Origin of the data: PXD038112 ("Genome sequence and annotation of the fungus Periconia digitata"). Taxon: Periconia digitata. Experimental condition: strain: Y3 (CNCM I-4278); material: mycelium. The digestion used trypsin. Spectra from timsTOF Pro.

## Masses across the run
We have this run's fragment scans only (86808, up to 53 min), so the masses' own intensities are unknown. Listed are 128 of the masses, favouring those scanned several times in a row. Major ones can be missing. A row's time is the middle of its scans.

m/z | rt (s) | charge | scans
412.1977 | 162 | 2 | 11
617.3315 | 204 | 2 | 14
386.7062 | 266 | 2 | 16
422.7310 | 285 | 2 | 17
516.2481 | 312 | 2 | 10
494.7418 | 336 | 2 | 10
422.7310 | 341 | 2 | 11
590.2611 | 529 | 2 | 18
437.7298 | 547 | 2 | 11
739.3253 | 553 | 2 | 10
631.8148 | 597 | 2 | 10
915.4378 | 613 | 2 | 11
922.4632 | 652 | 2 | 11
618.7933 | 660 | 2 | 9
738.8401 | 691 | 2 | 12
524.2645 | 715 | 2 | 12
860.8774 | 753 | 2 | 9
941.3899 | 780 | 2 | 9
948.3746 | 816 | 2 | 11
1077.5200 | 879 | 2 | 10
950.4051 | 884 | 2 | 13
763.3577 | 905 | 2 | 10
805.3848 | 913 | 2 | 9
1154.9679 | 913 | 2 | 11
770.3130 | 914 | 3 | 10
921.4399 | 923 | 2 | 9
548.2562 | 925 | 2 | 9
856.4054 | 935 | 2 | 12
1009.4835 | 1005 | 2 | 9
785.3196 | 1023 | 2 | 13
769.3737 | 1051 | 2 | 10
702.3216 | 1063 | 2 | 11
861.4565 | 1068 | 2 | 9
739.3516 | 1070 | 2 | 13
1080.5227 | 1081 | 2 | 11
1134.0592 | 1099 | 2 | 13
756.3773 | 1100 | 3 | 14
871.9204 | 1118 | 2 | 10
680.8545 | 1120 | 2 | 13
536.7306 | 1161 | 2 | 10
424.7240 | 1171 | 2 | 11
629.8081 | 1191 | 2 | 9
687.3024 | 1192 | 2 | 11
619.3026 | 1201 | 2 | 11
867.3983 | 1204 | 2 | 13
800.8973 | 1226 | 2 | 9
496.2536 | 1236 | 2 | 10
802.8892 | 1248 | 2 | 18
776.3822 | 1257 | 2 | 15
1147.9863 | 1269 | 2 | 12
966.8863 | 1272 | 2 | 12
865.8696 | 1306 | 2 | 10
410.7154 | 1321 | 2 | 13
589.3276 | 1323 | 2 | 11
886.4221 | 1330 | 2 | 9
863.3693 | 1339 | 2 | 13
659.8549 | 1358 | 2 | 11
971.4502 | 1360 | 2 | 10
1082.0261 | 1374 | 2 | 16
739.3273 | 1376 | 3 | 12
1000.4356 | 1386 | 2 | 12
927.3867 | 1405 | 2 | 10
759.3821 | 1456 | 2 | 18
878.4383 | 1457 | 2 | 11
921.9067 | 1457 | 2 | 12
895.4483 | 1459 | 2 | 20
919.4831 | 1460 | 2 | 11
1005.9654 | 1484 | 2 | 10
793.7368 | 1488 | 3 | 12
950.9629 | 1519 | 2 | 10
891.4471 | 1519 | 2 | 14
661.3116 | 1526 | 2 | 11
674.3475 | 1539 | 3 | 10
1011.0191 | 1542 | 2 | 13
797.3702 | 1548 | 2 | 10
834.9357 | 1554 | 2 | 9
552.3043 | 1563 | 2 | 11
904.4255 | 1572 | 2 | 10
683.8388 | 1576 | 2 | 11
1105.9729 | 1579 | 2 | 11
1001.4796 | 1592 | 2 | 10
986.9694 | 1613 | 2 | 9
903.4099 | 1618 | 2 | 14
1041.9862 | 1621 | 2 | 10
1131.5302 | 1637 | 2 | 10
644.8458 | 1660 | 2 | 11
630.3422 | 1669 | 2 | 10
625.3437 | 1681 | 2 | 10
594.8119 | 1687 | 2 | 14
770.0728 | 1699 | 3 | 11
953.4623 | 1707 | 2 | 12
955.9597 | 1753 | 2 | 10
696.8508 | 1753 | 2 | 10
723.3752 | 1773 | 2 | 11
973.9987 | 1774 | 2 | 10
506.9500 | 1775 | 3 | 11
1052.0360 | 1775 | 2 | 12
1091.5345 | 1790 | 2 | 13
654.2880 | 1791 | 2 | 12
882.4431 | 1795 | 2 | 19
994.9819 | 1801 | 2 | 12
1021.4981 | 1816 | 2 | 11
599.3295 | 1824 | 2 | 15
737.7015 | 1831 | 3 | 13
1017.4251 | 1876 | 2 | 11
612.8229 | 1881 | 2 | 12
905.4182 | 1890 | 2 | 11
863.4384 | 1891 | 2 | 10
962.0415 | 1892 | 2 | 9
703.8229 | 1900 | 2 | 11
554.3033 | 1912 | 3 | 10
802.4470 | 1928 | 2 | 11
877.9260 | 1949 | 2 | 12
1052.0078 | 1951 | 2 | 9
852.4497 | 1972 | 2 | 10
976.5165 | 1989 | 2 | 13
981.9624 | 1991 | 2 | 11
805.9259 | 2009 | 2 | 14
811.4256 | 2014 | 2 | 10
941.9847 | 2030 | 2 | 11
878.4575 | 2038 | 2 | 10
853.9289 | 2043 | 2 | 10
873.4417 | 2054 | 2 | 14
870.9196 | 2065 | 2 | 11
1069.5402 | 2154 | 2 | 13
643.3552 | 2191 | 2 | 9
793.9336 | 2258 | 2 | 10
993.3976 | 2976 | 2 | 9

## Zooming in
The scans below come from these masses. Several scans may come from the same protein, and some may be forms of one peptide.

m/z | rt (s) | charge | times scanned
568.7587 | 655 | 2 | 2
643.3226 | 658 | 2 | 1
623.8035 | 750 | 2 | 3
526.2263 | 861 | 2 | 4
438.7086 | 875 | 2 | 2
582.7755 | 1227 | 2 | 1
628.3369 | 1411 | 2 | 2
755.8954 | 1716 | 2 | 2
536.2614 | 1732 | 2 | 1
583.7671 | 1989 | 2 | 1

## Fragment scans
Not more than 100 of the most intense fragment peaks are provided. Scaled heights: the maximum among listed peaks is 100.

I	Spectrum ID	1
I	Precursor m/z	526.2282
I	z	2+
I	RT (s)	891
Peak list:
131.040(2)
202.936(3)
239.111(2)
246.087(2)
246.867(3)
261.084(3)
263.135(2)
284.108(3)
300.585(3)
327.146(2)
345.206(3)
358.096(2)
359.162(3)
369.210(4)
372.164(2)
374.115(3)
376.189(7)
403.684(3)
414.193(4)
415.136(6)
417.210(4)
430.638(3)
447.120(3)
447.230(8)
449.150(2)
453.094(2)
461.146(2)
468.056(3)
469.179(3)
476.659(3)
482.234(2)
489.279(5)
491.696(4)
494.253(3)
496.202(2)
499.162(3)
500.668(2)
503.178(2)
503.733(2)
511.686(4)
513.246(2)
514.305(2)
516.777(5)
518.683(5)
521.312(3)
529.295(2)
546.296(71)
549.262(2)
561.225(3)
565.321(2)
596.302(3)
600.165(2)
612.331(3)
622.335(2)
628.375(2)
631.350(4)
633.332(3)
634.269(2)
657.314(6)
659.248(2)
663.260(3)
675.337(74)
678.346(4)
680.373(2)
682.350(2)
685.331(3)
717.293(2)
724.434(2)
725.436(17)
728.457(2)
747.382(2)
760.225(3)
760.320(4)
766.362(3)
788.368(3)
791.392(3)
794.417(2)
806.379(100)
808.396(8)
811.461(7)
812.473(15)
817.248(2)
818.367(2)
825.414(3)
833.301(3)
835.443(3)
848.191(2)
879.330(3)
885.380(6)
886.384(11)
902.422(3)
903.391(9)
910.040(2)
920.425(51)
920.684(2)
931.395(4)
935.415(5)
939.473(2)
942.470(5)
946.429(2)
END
Likeliest peptide: MNMEGLNSR
Conf.: confident, 99%
Not ruled out: n/a
From: MIF4G domain-containing protein (PDIGIT_LOCUS13472, A0A9W4XYS2)
Peak annotations: 246.087 = b(2); 359.162 = y(3)-NH3; 376.189 = y(3); 414.193 = internal EGLN; 489.279 = y(4); 546.296 = y(5); 659.248 = b(6)-NH3; 675.337 = y(6); 788.368 = y(7)-H2O; 806.379 = y(7); 902.422 = y(8)-H2O; 903.391 = y(8)-NH3; 920.425 = y(8)

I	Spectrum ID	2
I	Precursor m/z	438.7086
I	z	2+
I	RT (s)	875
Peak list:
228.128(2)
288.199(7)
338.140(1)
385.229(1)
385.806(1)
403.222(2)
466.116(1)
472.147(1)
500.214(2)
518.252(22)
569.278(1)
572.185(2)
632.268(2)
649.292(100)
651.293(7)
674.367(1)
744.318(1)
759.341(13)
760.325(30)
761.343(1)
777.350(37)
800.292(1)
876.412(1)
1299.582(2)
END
Likeliest peptide: VQMDDLR
Conf.: confident, 99%
Not ruled out: n/a
From: MIF4G domain-containing protein (PDIGIT_LOCUS13472, A0A9W4XYS2)
Peak annotations: 288.199 = y(2); 403.222 = y(3); 518.252 = y(4); 632.268 = y(5)-NH3; 649.292 = y(5); 759.341 = y(6)-H2O; 760.325 = y(6)-NH3; 777.350 = y(6); 876.412 = prec

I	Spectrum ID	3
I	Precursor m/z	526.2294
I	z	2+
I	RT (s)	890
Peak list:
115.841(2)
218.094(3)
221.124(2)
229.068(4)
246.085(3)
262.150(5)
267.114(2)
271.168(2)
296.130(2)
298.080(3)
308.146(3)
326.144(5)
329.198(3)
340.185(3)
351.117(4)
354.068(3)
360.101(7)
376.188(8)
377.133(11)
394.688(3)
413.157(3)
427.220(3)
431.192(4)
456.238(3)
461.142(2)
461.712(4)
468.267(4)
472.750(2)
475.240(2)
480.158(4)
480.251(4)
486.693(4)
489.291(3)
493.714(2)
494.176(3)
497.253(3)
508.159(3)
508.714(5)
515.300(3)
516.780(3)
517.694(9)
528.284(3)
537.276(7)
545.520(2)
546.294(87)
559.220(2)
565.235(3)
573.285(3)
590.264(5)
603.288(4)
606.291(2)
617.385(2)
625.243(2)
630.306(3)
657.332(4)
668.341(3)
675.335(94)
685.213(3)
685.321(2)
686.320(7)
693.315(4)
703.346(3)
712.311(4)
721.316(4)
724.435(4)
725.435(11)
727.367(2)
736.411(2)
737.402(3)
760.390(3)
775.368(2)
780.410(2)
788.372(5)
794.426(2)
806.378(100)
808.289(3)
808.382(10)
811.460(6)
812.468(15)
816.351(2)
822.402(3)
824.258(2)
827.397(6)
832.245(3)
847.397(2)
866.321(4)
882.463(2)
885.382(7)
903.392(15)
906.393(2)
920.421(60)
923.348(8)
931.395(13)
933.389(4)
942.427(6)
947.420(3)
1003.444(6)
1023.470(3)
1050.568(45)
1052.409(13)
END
Same precursor as scan 1 and at about the same time. The peaks in common include scan 1's b(2), y(3), y(5), y(6), y(7) and y(8).
Likeliest peptide: MNMEGLNSR
Conf.: confident, 99%
Not ruled out: n/a
From: MIF4G domain-containing protein (PDIGIT_LOCUS13472, A0A9W4XYS2)
Peak annotations: 218.094 = a(2); 229.068 = b(2)-NH3; 246.085 = b(2); 262.150 = y(2); 360.101 = b(3)-NH3; 376.188 = y(3); 377.133 = b(3); 394.688 = y(7)-H2O++; 431.192 = internal MEGL; 528.284 = y(5)-H2O; 546.294 = y(5); 657.332 = y(6)-H2O; 675.335 = y(6); 788.372 = y(7)-H2O; 806.378 = y(7); 903.392 = y(8)-NH3; 920.421 = y(8)

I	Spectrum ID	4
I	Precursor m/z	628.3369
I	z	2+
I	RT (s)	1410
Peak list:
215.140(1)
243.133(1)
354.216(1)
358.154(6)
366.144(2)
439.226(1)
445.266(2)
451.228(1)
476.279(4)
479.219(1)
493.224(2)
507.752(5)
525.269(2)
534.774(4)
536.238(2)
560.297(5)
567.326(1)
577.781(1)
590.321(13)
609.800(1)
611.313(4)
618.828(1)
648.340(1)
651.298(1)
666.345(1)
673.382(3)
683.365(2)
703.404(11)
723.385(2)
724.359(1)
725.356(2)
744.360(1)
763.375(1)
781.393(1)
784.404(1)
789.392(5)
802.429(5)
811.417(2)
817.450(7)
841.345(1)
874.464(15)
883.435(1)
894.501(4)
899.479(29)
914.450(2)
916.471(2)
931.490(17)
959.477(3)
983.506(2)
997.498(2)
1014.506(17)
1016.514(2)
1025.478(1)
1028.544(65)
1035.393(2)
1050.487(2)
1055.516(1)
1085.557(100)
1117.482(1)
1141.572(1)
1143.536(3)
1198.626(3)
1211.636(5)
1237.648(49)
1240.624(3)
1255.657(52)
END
Likeliest peptide: GLGPGGNLNLTSR
Conf.: confident, 99%
Not ruled out: n/a
From: MIF4G domain-containing protein (PDIGIT_LOCUS13472, A0A9W4XYS2)
Peak annotations: 439.226 = b(6); 476.279 = y(4); 534.774 = y(11)-NH3++; 536.238 = b(7)-NH3; 590.321 = y(5); 648.340 = b(8)-H2O; 666.345 = b(8); 703.404 = y(6); 763.375 = b(9)-NH3; 817.450 = y(7); 874.464 = y(8); 914.450 = y(9)-NH3; 931.490 = y(9); 1028.544 = y(10); 1085.557 = y(11); 1198.626 = y(12); 1255.657 = prec
Probable co-eluting peptide: LEDPEIDGAGIK (2+, m/z 628.82): 243.133 = b(2); 560.297 = y(6); 673.382 = y(7); 802.429 = y(8); 899.479 = y(9); 1014.506 = y(10); 1143.536 = y(11)

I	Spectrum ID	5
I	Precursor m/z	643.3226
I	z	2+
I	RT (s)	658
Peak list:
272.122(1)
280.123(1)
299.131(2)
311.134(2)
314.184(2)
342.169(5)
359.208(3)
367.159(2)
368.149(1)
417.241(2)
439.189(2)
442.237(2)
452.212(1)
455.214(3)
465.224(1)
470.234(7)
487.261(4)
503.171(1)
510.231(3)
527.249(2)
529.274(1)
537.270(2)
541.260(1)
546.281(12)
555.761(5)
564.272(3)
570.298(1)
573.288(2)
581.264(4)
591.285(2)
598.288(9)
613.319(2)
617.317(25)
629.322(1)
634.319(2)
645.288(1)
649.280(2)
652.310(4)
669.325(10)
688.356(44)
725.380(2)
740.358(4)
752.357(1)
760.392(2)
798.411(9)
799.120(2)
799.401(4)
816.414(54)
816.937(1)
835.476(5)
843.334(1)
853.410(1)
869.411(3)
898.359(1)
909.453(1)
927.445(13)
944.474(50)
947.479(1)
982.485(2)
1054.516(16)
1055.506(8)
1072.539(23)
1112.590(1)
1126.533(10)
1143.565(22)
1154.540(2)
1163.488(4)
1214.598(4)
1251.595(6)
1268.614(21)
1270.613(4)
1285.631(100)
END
Likeliest peptide: AAAQQQAAELER
Conf.: confident, 99%
Not ruled out: n/a
From: MIF4G domain-containing protein (PDIGIT_LOCUS13472, A0A9W4XYS2)
Peak annotations: 272.122 = internal AAE; 342.169 = b(4); 417.241 = y(3); 442.237 = a(5); 470.234 = b(5); 546.281 = y(4); 570.298 = a(6); 581.264 = b(6)-NH3; 598.288 = b(6); 617.317 = y(5); 634.319 = prec-H2O++; 669.325 = b(7); 688.356 = y(6); 740.358 = b(8); 798.411 = y(7)-H2O; 816.414 = y(7); 869.411 = b(9); 927.445 = y(8)-NH3; 944.474 = y(8); 982.485 = b(10); 1054.516 = y(9)-H2O; 1055.506 = y(9)-NH3; 1072.539 = y(9); 1126.533 = y(10)-NH3; 1143.565 = y(10); 1214.598 = y(11); 1285.631 = prec

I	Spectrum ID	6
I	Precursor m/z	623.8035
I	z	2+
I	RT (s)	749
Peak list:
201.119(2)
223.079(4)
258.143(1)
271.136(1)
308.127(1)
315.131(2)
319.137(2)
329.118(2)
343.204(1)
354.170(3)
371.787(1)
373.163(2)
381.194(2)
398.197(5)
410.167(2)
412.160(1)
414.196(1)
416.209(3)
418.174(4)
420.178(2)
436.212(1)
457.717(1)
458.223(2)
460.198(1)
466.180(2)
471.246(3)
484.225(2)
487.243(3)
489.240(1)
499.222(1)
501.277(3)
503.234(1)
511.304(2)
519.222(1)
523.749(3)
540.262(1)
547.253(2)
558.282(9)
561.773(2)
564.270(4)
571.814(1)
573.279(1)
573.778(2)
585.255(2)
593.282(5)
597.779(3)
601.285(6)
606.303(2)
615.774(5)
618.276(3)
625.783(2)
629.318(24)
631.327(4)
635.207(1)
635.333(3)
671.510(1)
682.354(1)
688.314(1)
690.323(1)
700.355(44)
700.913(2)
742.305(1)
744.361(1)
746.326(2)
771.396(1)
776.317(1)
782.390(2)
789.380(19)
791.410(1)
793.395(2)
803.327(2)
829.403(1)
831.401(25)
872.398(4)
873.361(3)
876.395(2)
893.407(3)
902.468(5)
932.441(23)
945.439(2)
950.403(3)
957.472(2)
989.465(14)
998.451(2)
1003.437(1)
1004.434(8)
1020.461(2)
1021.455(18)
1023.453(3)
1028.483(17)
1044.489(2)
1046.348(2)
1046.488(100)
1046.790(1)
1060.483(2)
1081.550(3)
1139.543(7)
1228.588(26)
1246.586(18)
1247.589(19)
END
Likeliest peptide: TVGGTMAAADAGPK
Conf.: confident, 99%
Not ruled out: n/a
From: MIF4G domain-containing protein (PDIGIT_LOCUS13472, A0A9W4XYS2)
Peak annotations: 201.119 = b(2); 258.143 = b(3); 398.197 = b(5)-H2O; 416.209 = b(5); 457.717 = y(10)-H2O++; 487.243 = y(5); 523.749 = y(12)++; 540.262 = y(6)-H2O; 547.253 = b(6); 558.282 = y(6); 564.270 = y(13)-H2O++; 573.279 = y(13)++; 618.276 = b(7); 629.318 = y(7); 682.354 = y(8)-H2O; 700.355 = y(8); 831.401 = y(9); 932.441 = y(10); 989.465 = y(11); 1003.437 = b(12); 1028.483 = y(12)-H2O; 1046.488 = y(12)

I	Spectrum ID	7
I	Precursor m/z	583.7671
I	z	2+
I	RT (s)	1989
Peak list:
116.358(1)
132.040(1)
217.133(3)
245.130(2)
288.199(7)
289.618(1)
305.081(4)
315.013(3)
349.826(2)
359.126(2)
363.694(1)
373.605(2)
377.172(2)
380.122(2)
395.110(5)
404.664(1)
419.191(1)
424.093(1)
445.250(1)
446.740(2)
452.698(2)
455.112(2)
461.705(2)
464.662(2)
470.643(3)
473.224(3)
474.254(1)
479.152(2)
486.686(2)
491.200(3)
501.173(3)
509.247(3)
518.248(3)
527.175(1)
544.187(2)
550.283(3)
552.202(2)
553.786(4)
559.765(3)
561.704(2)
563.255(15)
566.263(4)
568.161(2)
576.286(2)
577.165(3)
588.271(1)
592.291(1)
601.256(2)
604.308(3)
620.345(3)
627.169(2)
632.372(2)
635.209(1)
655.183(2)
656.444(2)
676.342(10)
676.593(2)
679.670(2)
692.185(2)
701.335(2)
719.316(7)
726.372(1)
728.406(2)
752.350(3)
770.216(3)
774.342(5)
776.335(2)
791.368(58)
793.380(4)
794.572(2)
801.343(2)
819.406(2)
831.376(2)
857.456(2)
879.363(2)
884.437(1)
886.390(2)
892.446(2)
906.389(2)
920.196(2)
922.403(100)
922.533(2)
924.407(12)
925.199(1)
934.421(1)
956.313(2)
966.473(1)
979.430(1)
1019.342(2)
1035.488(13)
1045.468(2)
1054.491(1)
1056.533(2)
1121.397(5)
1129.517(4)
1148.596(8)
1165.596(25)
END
Likeliest peptide: MLMDLC(cam)DLR
Conf.: confident, 99%
Not ruled out: n/a
From: MIF4G domain-containing protein (PDIGIT_LOCUS13472, A0A9W4XYS2)
Peak annotations: 217.133 = a(2); 245.130 = b(2); 288.199 = y(2); 452.698 = y(7)-H2O++; 461.705 = y(7)++; 491.200 = b(4); 509.247 = y(8)-H2O++; 518.248 = y(8)++; 563.255 = y(4); 676.342 = y(5); 774.342 = y(6)-NH3; 791.368 = y(6); 922.403 = y(7); 1035.488 = y(8)

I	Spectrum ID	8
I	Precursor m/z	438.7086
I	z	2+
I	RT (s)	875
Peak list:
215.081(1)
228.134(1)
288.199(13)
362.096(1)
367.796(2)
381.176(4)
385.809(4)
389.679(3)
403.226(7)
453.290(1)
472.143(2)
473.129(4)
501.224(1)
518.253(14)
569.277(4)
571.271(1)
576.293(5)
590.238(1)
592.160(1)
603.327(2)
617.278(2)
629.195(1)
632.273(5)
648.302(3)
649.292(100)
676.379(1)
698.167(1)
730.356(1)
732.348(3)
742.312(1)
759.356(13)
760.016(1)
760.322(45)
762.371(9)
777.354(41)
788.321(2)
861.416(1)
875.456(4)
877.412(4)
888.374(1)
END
Same precursor as scan 2 and at about the same time. Shared peaks include scan 2's y(2), y(3), y(4), y(5) and y(6).
Likeliest peptide: VQMDDLR
Conf.: confident, 99%
Not ruled out: n/a
From: MIF4G domain-containing protein (PDIGIT_LOCUS13472, A0A9W4XYS2)
Peak annotations: 228.134 = b(2); 288.199 = y(2); 362.096 = internal MDD; 403.226 = y(3); 501.224 = y(4)-NH3; 518.253 = y(4); 632.273 = y(5)-NH3; 649.292 = y(5); 759.356 = y(6)-H2O; 760.322 = y(6)-NH3; 777.354 = y(6)

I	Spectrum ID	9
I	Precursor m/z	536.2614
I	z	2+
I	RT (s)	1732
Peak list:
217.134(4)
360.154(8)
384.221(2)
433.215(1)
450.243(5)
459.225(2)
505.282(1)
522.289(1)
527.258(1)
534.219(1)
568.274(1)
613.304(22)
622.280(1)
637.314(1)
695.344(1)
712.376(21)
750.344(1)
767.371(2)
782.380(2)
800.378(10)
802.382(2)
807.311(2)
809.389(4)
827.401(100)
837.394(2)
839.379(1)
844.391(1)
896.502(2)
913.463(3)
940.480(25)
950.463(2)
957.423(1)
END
Likeliest peptide: MLDVYFQR
Conf.: confident, 99%
Not ruled out: n/a
From: MIF4G domain-containing protein (PDIGIT_LOCUS13472, A0A9W4XYS2)
Peak annotations: 217.134 = a(2); 360.154 = b(3); 433.215 = y(3)-NH3; 450.243 = y(3); 459.225 = b(4); 527.258 = prec-H2O++; 613.304 = y(4); 622.280 = b(5); 695.344 = y(5)-NH3; 712.376 = y(5); 809.389 = y(6)-H2O; 827.401 = y(6); 940.480 = y(7)

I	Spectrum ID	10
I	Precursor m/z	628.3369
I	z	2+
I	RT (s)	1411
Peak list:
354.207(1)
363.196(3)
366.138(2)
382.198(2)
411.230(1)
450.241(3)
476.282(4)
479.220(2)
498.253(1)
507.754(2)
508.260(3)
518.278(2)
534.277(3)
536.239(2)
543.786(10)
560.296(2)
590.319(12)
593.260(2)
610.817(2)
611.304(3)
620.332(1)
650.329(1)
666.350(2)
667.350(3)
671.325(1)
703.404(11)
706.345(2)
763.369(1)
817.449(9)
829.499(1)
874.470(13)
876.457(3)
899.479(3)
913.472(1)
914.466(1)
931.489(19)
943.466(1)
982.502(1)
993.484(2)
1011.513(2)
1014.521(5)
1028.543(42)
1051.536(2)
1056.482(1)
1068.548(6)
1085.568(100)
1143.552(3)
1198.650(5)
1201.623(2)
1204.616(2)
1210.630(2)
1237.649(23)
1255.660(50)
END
The same precursor as scan 4 and at about the same time. The peaks in common include that scan's y(5), y(6), y(7), y(8), y(9), y(10), y(11) and y(12).
Likeliest peptide: GLGPGGNLNLTSR
Conf.: confident, 99%
Not ruled out: n/a
From: MIF4G domain-containing protein (PDIGIT_LOCUS13472, A0A9W4XYS2)
Peak annotations: 363.196 = y(3); 476.282 = y(4); 534.277 = y(11)-H2O++; 536.239 = b(7)-NH3; 590.319 = y(5); 666.350 = b(8); 703.404 = y(6); 763.369 = b(9)-NH3; 817.449 = y(7); 874.470 = y(8); 876.457 = b(10)-NH3; 913.472 = y(9)-H2O; 914.466 = y(9)-NH3; 931.489 = y(9); 1011.513 = y(10)-NH3; 1028.543 = y(10); 1068.548 = y(11)-NH3; 1085.568 = y(11); 1198.650 = y(12)

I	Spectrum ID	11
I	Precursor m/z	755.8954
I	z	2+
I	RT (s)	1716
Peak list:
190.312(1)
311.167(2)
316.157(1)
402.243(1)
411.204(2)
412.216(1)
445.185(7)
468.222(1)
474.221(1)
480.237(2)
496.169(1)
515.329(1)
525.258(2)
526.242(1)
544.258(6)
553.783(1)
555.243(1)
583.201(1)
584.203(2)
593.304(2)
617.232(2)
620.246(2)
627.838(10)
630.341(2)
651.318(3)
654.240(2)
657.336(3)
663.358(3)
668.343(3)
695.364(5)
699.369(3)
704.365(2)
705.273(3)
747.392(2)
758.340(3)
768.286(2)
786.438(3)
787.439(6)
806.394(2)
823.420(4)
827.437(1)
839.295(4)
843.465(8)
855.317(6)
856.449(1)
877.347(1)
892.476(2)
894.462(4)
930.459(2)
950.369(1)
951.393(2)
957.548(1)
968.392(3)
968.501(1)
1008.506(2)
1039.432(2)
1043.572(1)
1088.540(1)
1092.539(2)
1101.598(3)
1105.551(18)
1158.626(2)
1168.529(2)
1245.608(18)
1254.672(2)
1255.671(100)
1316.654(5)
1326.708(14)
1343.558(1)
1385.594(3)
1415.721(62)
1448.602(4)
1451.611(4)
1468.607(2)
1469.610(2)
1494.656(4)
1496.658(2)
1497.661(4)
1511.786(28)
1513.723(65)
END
Likeliest peptide: NAAPGGSLGPSSLLGGR
Conf.: probable, 90%
Not ruled out: n/a
From: MIF4G domain-containing protein (PDIGIT_LOCUS13472, A0A9W4XYS2)
Peak annotations: 402.243 = y(4); 411.204 = b(5); 468.222 = b(6); 515.329 = y(5); 555.243 = b(7); 627.838 = y(14)++; 651.318 = b(8)-NH3; 663.358 = y(15)++; 668.343 = b(8); 747.392 = prec-NH3++; 786.438 = y(8); 843.465 = y(9); 1043.572 = y(11); 1092.539 = b(13)-NH3; 1254.672 = y(14)

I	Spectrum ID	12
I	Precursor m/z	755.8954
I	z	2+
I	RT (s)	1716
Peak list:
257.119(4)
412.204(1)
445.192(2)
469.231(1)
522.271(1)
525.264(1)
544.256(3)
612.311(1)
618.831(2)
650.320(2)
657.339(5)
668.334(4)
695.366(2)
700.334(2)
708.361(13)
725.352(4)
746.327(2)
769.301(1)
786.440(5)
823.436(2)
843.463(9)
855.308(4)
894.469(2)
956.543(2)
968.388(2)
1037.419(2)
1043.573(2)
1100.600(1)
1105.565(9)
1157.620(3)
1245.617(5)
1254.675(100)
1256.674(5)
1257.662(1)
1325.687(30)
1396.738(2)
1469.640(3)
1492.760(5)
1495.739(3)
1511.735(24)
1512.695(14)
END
Same precursor as scan 11 and at about the same time. Recurring here: scan 11's b(8), y(8), y(9), y(11) and y(14).
Likeliest peptide: NAAPGGSLGPSSLLGGR
Conf.: confident, 99%
Not ruled out: n/a
From: MIF4G domain-containing protein (PDIGIT_LOCUS13472, A0A9W4XYS2)
Peak annotations: 257.119 = b(3); 618.831 = y(14)-H2O++; 650.320 = b(8)-H2O; 668.334 = b(8); 725.352 = b(9); 786.440 = y(8); 843.463 = y(9); 956.543 = y(10); 1043.573 = y(11); 1100.600 = y(12); 1157.620 = y(13); 1254.675 = y(14); 1396.738 = y(16)

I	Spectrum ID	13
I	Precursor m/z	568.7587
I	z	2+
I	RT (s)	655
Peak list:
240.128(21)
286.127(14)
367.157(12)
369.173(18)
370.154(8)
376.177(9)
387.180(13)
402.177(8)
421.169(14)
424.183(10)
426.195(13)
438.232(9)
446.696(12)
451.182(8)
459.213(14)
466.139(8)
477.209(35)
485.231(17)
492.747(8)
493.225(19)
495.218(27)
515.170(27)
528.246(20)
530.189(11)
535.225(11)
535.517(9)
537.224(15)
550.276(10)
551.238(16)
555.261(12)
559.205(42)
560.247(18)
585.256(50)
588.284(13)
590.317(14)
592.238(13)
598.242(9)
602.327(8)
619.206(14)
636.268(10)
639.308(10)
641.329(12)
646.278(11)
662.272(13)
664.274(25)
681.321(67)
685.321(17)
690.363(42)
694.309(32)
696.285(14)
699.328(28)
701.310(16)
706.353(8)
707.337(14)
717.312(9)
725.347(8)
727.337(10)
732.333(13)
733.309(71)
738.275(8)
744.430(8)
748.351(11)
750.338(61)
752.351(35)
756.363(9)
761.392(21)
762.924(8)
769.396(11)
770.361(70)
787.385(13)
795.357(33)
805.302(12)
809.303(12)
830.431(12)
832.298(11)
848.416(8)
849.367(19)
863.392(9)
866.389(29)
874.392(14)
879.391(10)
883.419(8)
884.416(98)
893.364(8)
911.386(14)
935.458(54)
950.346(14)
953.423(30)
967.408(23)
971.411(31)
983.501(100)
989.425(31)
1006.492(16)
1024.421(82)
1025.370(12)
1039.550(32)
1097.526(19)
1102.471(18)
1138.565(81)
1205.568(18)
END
Likeliest peptide: EKEPTNANSF
Conf.: confident, 99%
Not ruled out: n/a
From: MIF4G domain-containing protein (PDIGIT_LOCUS13472, A0A9W4XYS2)
Peak annotations: 367.157 = y(3); 369.173 = b(3)-H2O; 370.154 = b(3)-NH3; 387.180 = b(3); 421.169 = y(4)-NH3; 535.225 = y(5)-NH3; 560.247 = prec-NH3++; 585.256 = internal PTNANS; 636.268 = y(6)-NH3; 681.321 = b(6)-H2O; 699.328 = b(6); 732.333 = y(7)-H2O; 733.309 = y(7)-NH3; 750.338 = y(7); 752.351 = b(7)-H2O; 770.361 = b(7); 866.389 = b(8)-H2O; 879.391 = y(8); 884.416 = b(8); 953.423 = b(9)-H2O

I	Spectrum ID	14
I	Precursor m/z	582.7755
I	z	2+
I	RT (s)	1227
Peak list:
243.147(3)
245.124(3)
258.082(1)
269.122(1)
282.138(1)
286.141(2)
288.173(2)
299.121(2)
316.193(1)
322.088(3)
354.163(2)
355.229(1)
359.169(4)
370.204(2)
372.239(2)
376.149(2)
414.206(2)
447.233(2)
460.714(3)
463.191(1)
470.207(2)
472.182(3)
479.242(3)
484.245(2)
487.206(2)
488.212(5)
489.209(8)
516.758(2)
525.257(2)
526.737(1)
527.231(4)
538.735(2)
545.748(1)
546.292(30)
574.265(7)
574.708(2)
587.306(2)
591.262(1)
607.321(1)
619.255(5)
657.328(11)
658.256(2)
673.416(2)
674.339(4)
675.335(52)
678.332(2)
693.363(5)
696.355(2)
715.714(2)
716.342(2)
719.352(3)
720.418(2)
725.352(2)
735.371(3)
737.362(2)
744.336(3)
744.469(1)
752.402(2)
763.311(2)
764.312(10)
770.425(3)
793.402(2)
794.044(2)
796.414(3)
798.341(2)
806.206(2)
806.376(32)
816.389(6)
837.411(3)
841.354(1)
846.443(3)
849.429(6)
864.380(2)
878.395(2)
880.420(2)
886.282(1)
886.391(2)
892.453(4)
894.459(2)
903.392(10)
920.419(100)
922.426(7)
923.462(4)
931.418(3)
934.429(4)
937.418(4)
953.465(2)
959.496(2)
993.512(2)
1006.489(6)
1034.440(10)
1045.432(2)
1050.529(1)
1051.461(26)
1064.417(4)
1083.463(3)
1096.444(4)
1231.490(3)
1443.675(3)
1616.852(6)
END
Compared with scan 3, this peptide measures about 113.09 Da heavier. The peaks in common include that scan's y(5), y(6), y(7) and y(8). Moved by the same mass: that scan's b(2) to 359.169 (b(3) here).
Likeliest peptide: IMNMEGLNSR
Conf.: confident, 99%
Not ruled out: n/a
From: MIF4G domain-containing protein (PDIGIT_LOCUS13472, A0A9W4XYS2)
Peak annotations: 245.124 = y(2)-NH3; 359.169 = b(3); 460.714 = y(8)++; 546.292 = y(5); 574.265 = prec-NH3++; 591.262 = a(5); 619.255 = b(5); 657.328 = y(6)-H2O; 658.256 = b(6)-H2O; 675.335 = y(6); 806.376 = y(7); 886.391 = b(8)-NH3; 903.392 = b(8); 920.419 = y(8); 1034.440 = y(9)-NH3; 1051.461 = y(9)

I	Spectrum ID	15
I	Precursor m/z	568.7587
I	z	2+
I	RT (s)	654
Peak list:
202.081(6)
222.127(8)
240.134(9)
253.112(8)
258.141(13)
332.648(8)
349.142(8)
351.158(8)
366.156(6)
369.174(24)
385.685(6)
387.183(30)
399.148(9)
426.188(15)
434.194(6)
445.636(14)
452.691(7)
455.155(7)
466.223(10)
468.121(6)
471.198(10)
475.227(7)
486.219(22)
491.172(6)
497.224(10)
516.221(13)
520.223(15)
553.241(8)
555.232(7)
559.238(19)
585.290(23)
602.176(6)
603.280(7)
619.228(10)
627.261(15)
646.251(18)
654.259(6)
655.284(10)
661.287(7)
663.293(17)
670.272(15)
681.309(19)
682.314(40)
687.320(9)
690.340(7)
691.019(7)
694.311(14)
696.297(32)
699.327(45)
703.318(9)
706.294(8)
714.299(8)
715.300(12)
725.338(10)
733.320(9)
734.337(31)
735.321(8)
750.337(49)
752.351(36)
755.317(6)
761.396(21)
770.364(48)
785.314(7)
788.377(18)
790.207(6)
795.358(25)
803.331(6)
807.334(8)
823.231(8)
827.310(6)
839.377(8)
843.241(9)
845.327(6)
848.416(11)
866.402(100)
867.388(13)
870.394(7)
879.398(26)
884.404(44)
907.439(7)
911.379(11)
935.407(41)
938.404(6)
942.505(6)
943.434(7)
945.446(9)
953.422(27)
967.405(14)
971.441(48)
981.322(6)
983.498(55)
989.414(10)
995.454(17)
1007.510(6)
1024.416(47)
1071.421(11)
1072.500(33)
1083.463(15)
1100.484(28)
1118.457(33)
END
Same precursor as scan 13 and at about the same time. Shared peaks include scan 13's b(3), b(6), b(7), b(8), y(7) and y(8).
Likeliest peptide: EKEPTNANSF
Conf.: confident, 99%
Not ruled out: n/a
From: MIF4G domain-containing protein (PDIGIT_LOCUS13472, A0A9W4XYS2)
Peak annotations: 240.134 = b(2)-H2O; 253.112 = y(2); 258.141 = b(2); 349.142 = y(3)-H2O; 369.174 = b(3)-H2O; 385.685 = b(7)++; 387.183 = b(3); 434.194 = b(8)-NH3++; 466.223 = b(4)-H2O; 486.219 = b(9)++; 585.290 = b(5); 681.309 = b(6)-H2O; 682.314 = b(6)-NH3; 699.327 = b(6); 733.320 = y(7)-NH3; 750.337 = y(7); 752.351 = b(7)-H2O; 770.364 = b(7); 866.402 = b(8)-H2O; 867.388 = b(8)-NH3; 879.398 = y(8); 884.404 = b(8); 953.422 = b(9)-H2O; 971.441 = b(9)

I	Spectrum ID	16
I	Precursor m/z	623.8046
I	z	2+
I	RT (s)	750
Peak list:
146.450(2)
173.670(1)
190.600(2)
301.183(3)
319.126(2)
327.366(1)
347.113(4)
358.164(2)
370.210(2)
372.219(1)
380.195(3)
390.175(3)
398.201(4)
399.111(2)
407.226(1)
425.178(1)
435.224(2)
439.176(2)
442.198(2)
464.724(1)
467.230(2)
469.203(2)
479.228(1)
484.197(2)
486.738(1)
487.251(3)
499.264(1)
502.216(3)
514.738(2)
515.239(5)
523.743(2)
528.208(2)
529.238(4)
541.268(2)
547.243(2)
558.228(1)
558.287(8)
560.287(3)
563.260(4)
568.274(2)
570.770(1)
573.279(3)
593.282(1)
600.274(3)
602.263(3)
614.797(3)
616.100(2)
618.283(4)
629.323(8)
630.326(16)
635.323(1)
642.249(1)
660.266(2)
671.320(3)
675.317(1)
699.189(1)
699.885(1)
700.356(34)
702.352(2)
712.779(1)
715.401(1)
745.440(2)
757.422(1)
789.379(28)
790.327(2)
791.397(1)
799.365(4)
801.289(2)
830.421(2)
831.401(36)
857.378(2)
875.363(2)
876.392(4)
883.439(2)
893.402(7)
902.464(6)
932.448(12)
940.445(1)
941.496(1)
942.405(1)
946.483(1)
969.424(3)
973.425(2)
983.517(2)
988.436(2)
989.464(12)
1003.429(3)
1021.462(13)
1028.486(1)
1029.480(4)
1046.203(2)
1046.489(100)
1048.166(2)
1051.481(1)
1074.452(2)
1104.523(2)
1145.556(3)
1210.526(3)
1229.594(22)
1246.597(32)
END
The same precursor as scan 6 and at about the same time. The peaks in common include scan 6's y(7), y(8), y(9), y(10), y(11), y(12), y(12)++ and y(13)++.
Likeliest peptide: TVGGTMAAADAGPK
Conf.: confident, 99%
Not ruled out: n/a
From: MIF4G domain-containing protein (PDIGIT_LOCUS13472, A0A9W4XYS2)
Peak annotations: 301.183 = y(3); 372.219 = y(4); 398.201 = b(5)-H2O; 487.251 = y(5); 514.738 = y(12)-H2O++; 515.239 = y(12)-NH3++; 523.743 = y(12)++; 529.238 = b(6)-H2O; 541.268 = y(6)-NH3; 547.243 = b(6); 558.287 = y(6); 573.279 = y(13)++; 600.274 = b(7)-H2O; 614.797 = prec-H2O++; 618.283 = b(7); 629.323 = y(7); 671.320 = b(8)-H2O; 700.356 = y(8); 831.401 = y(9); 857.378 = b(10)-H2O; 932.448 = y(10); 989.464 = y(11); 1003.429 = b(12); 1028.486 = y(12)-H2O; 1029.480 = y(12)-NH3; 1046.489 = y(12); 1145.556 = y(13); 1246.597 = prec

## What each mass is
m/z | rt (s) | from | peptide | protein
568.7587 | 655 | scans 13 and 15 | EKEPTNANSF | MIF4G domain-containing protein (A0A9W4XYS2)
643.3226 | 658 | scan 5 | AAAQQQAAELER | MIF4G domain-containing protein (A0A9W4XYS2)
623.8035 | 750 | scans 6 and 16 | TVGGTMAAADAGPK | MIF4G domain-containing protein (A0A9W4XYS2)
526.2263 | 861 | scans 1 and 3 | MNMEGLNSR | MIF4G domain-containing protein (A0A9W4XYS2)
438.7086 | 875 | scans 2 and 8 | VQMDDLR | MIF4G domain-containing protein (A0A9W4XYS2)
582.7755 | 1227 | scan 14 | IMNMEGLNSR | MIF4G domain-containing protein (A0A9W4XYS2)
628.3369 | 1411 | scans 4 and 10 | GLGPGGNLNLTSR | MIF4G domain-containing protein (A0A9W4XYS2)
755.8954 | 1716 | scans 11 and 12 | NAAPGGSLGPSSLLGGR | MIF4G domain-containing protein (A0A9W4XYS2)
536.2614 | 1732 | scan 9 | MLDVYFQR | MIF4G domain-containing protein (A0A9W4XYS2)
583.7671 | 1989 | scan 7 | MLMDLC(cam)DLR | MIF4G domain-containing protein (A0A9W4XYS2)

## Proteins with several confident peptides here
- Scans 1, 2, 3, 4, 5, 6, 7, 8, 9, 10, 11, 12, 13, 14, 15 and 16: 10 peptides of MIF4G domain-containing protein (PDIGIT_LOCUS13472, A0A9W4XYS2). These scans cover residues 1167-1188, 1192-1201, 1205-1213, 1236-1247, 1284-1290, 1300-1316, 1323-1335 and 1352-1361 of its 1405 residues.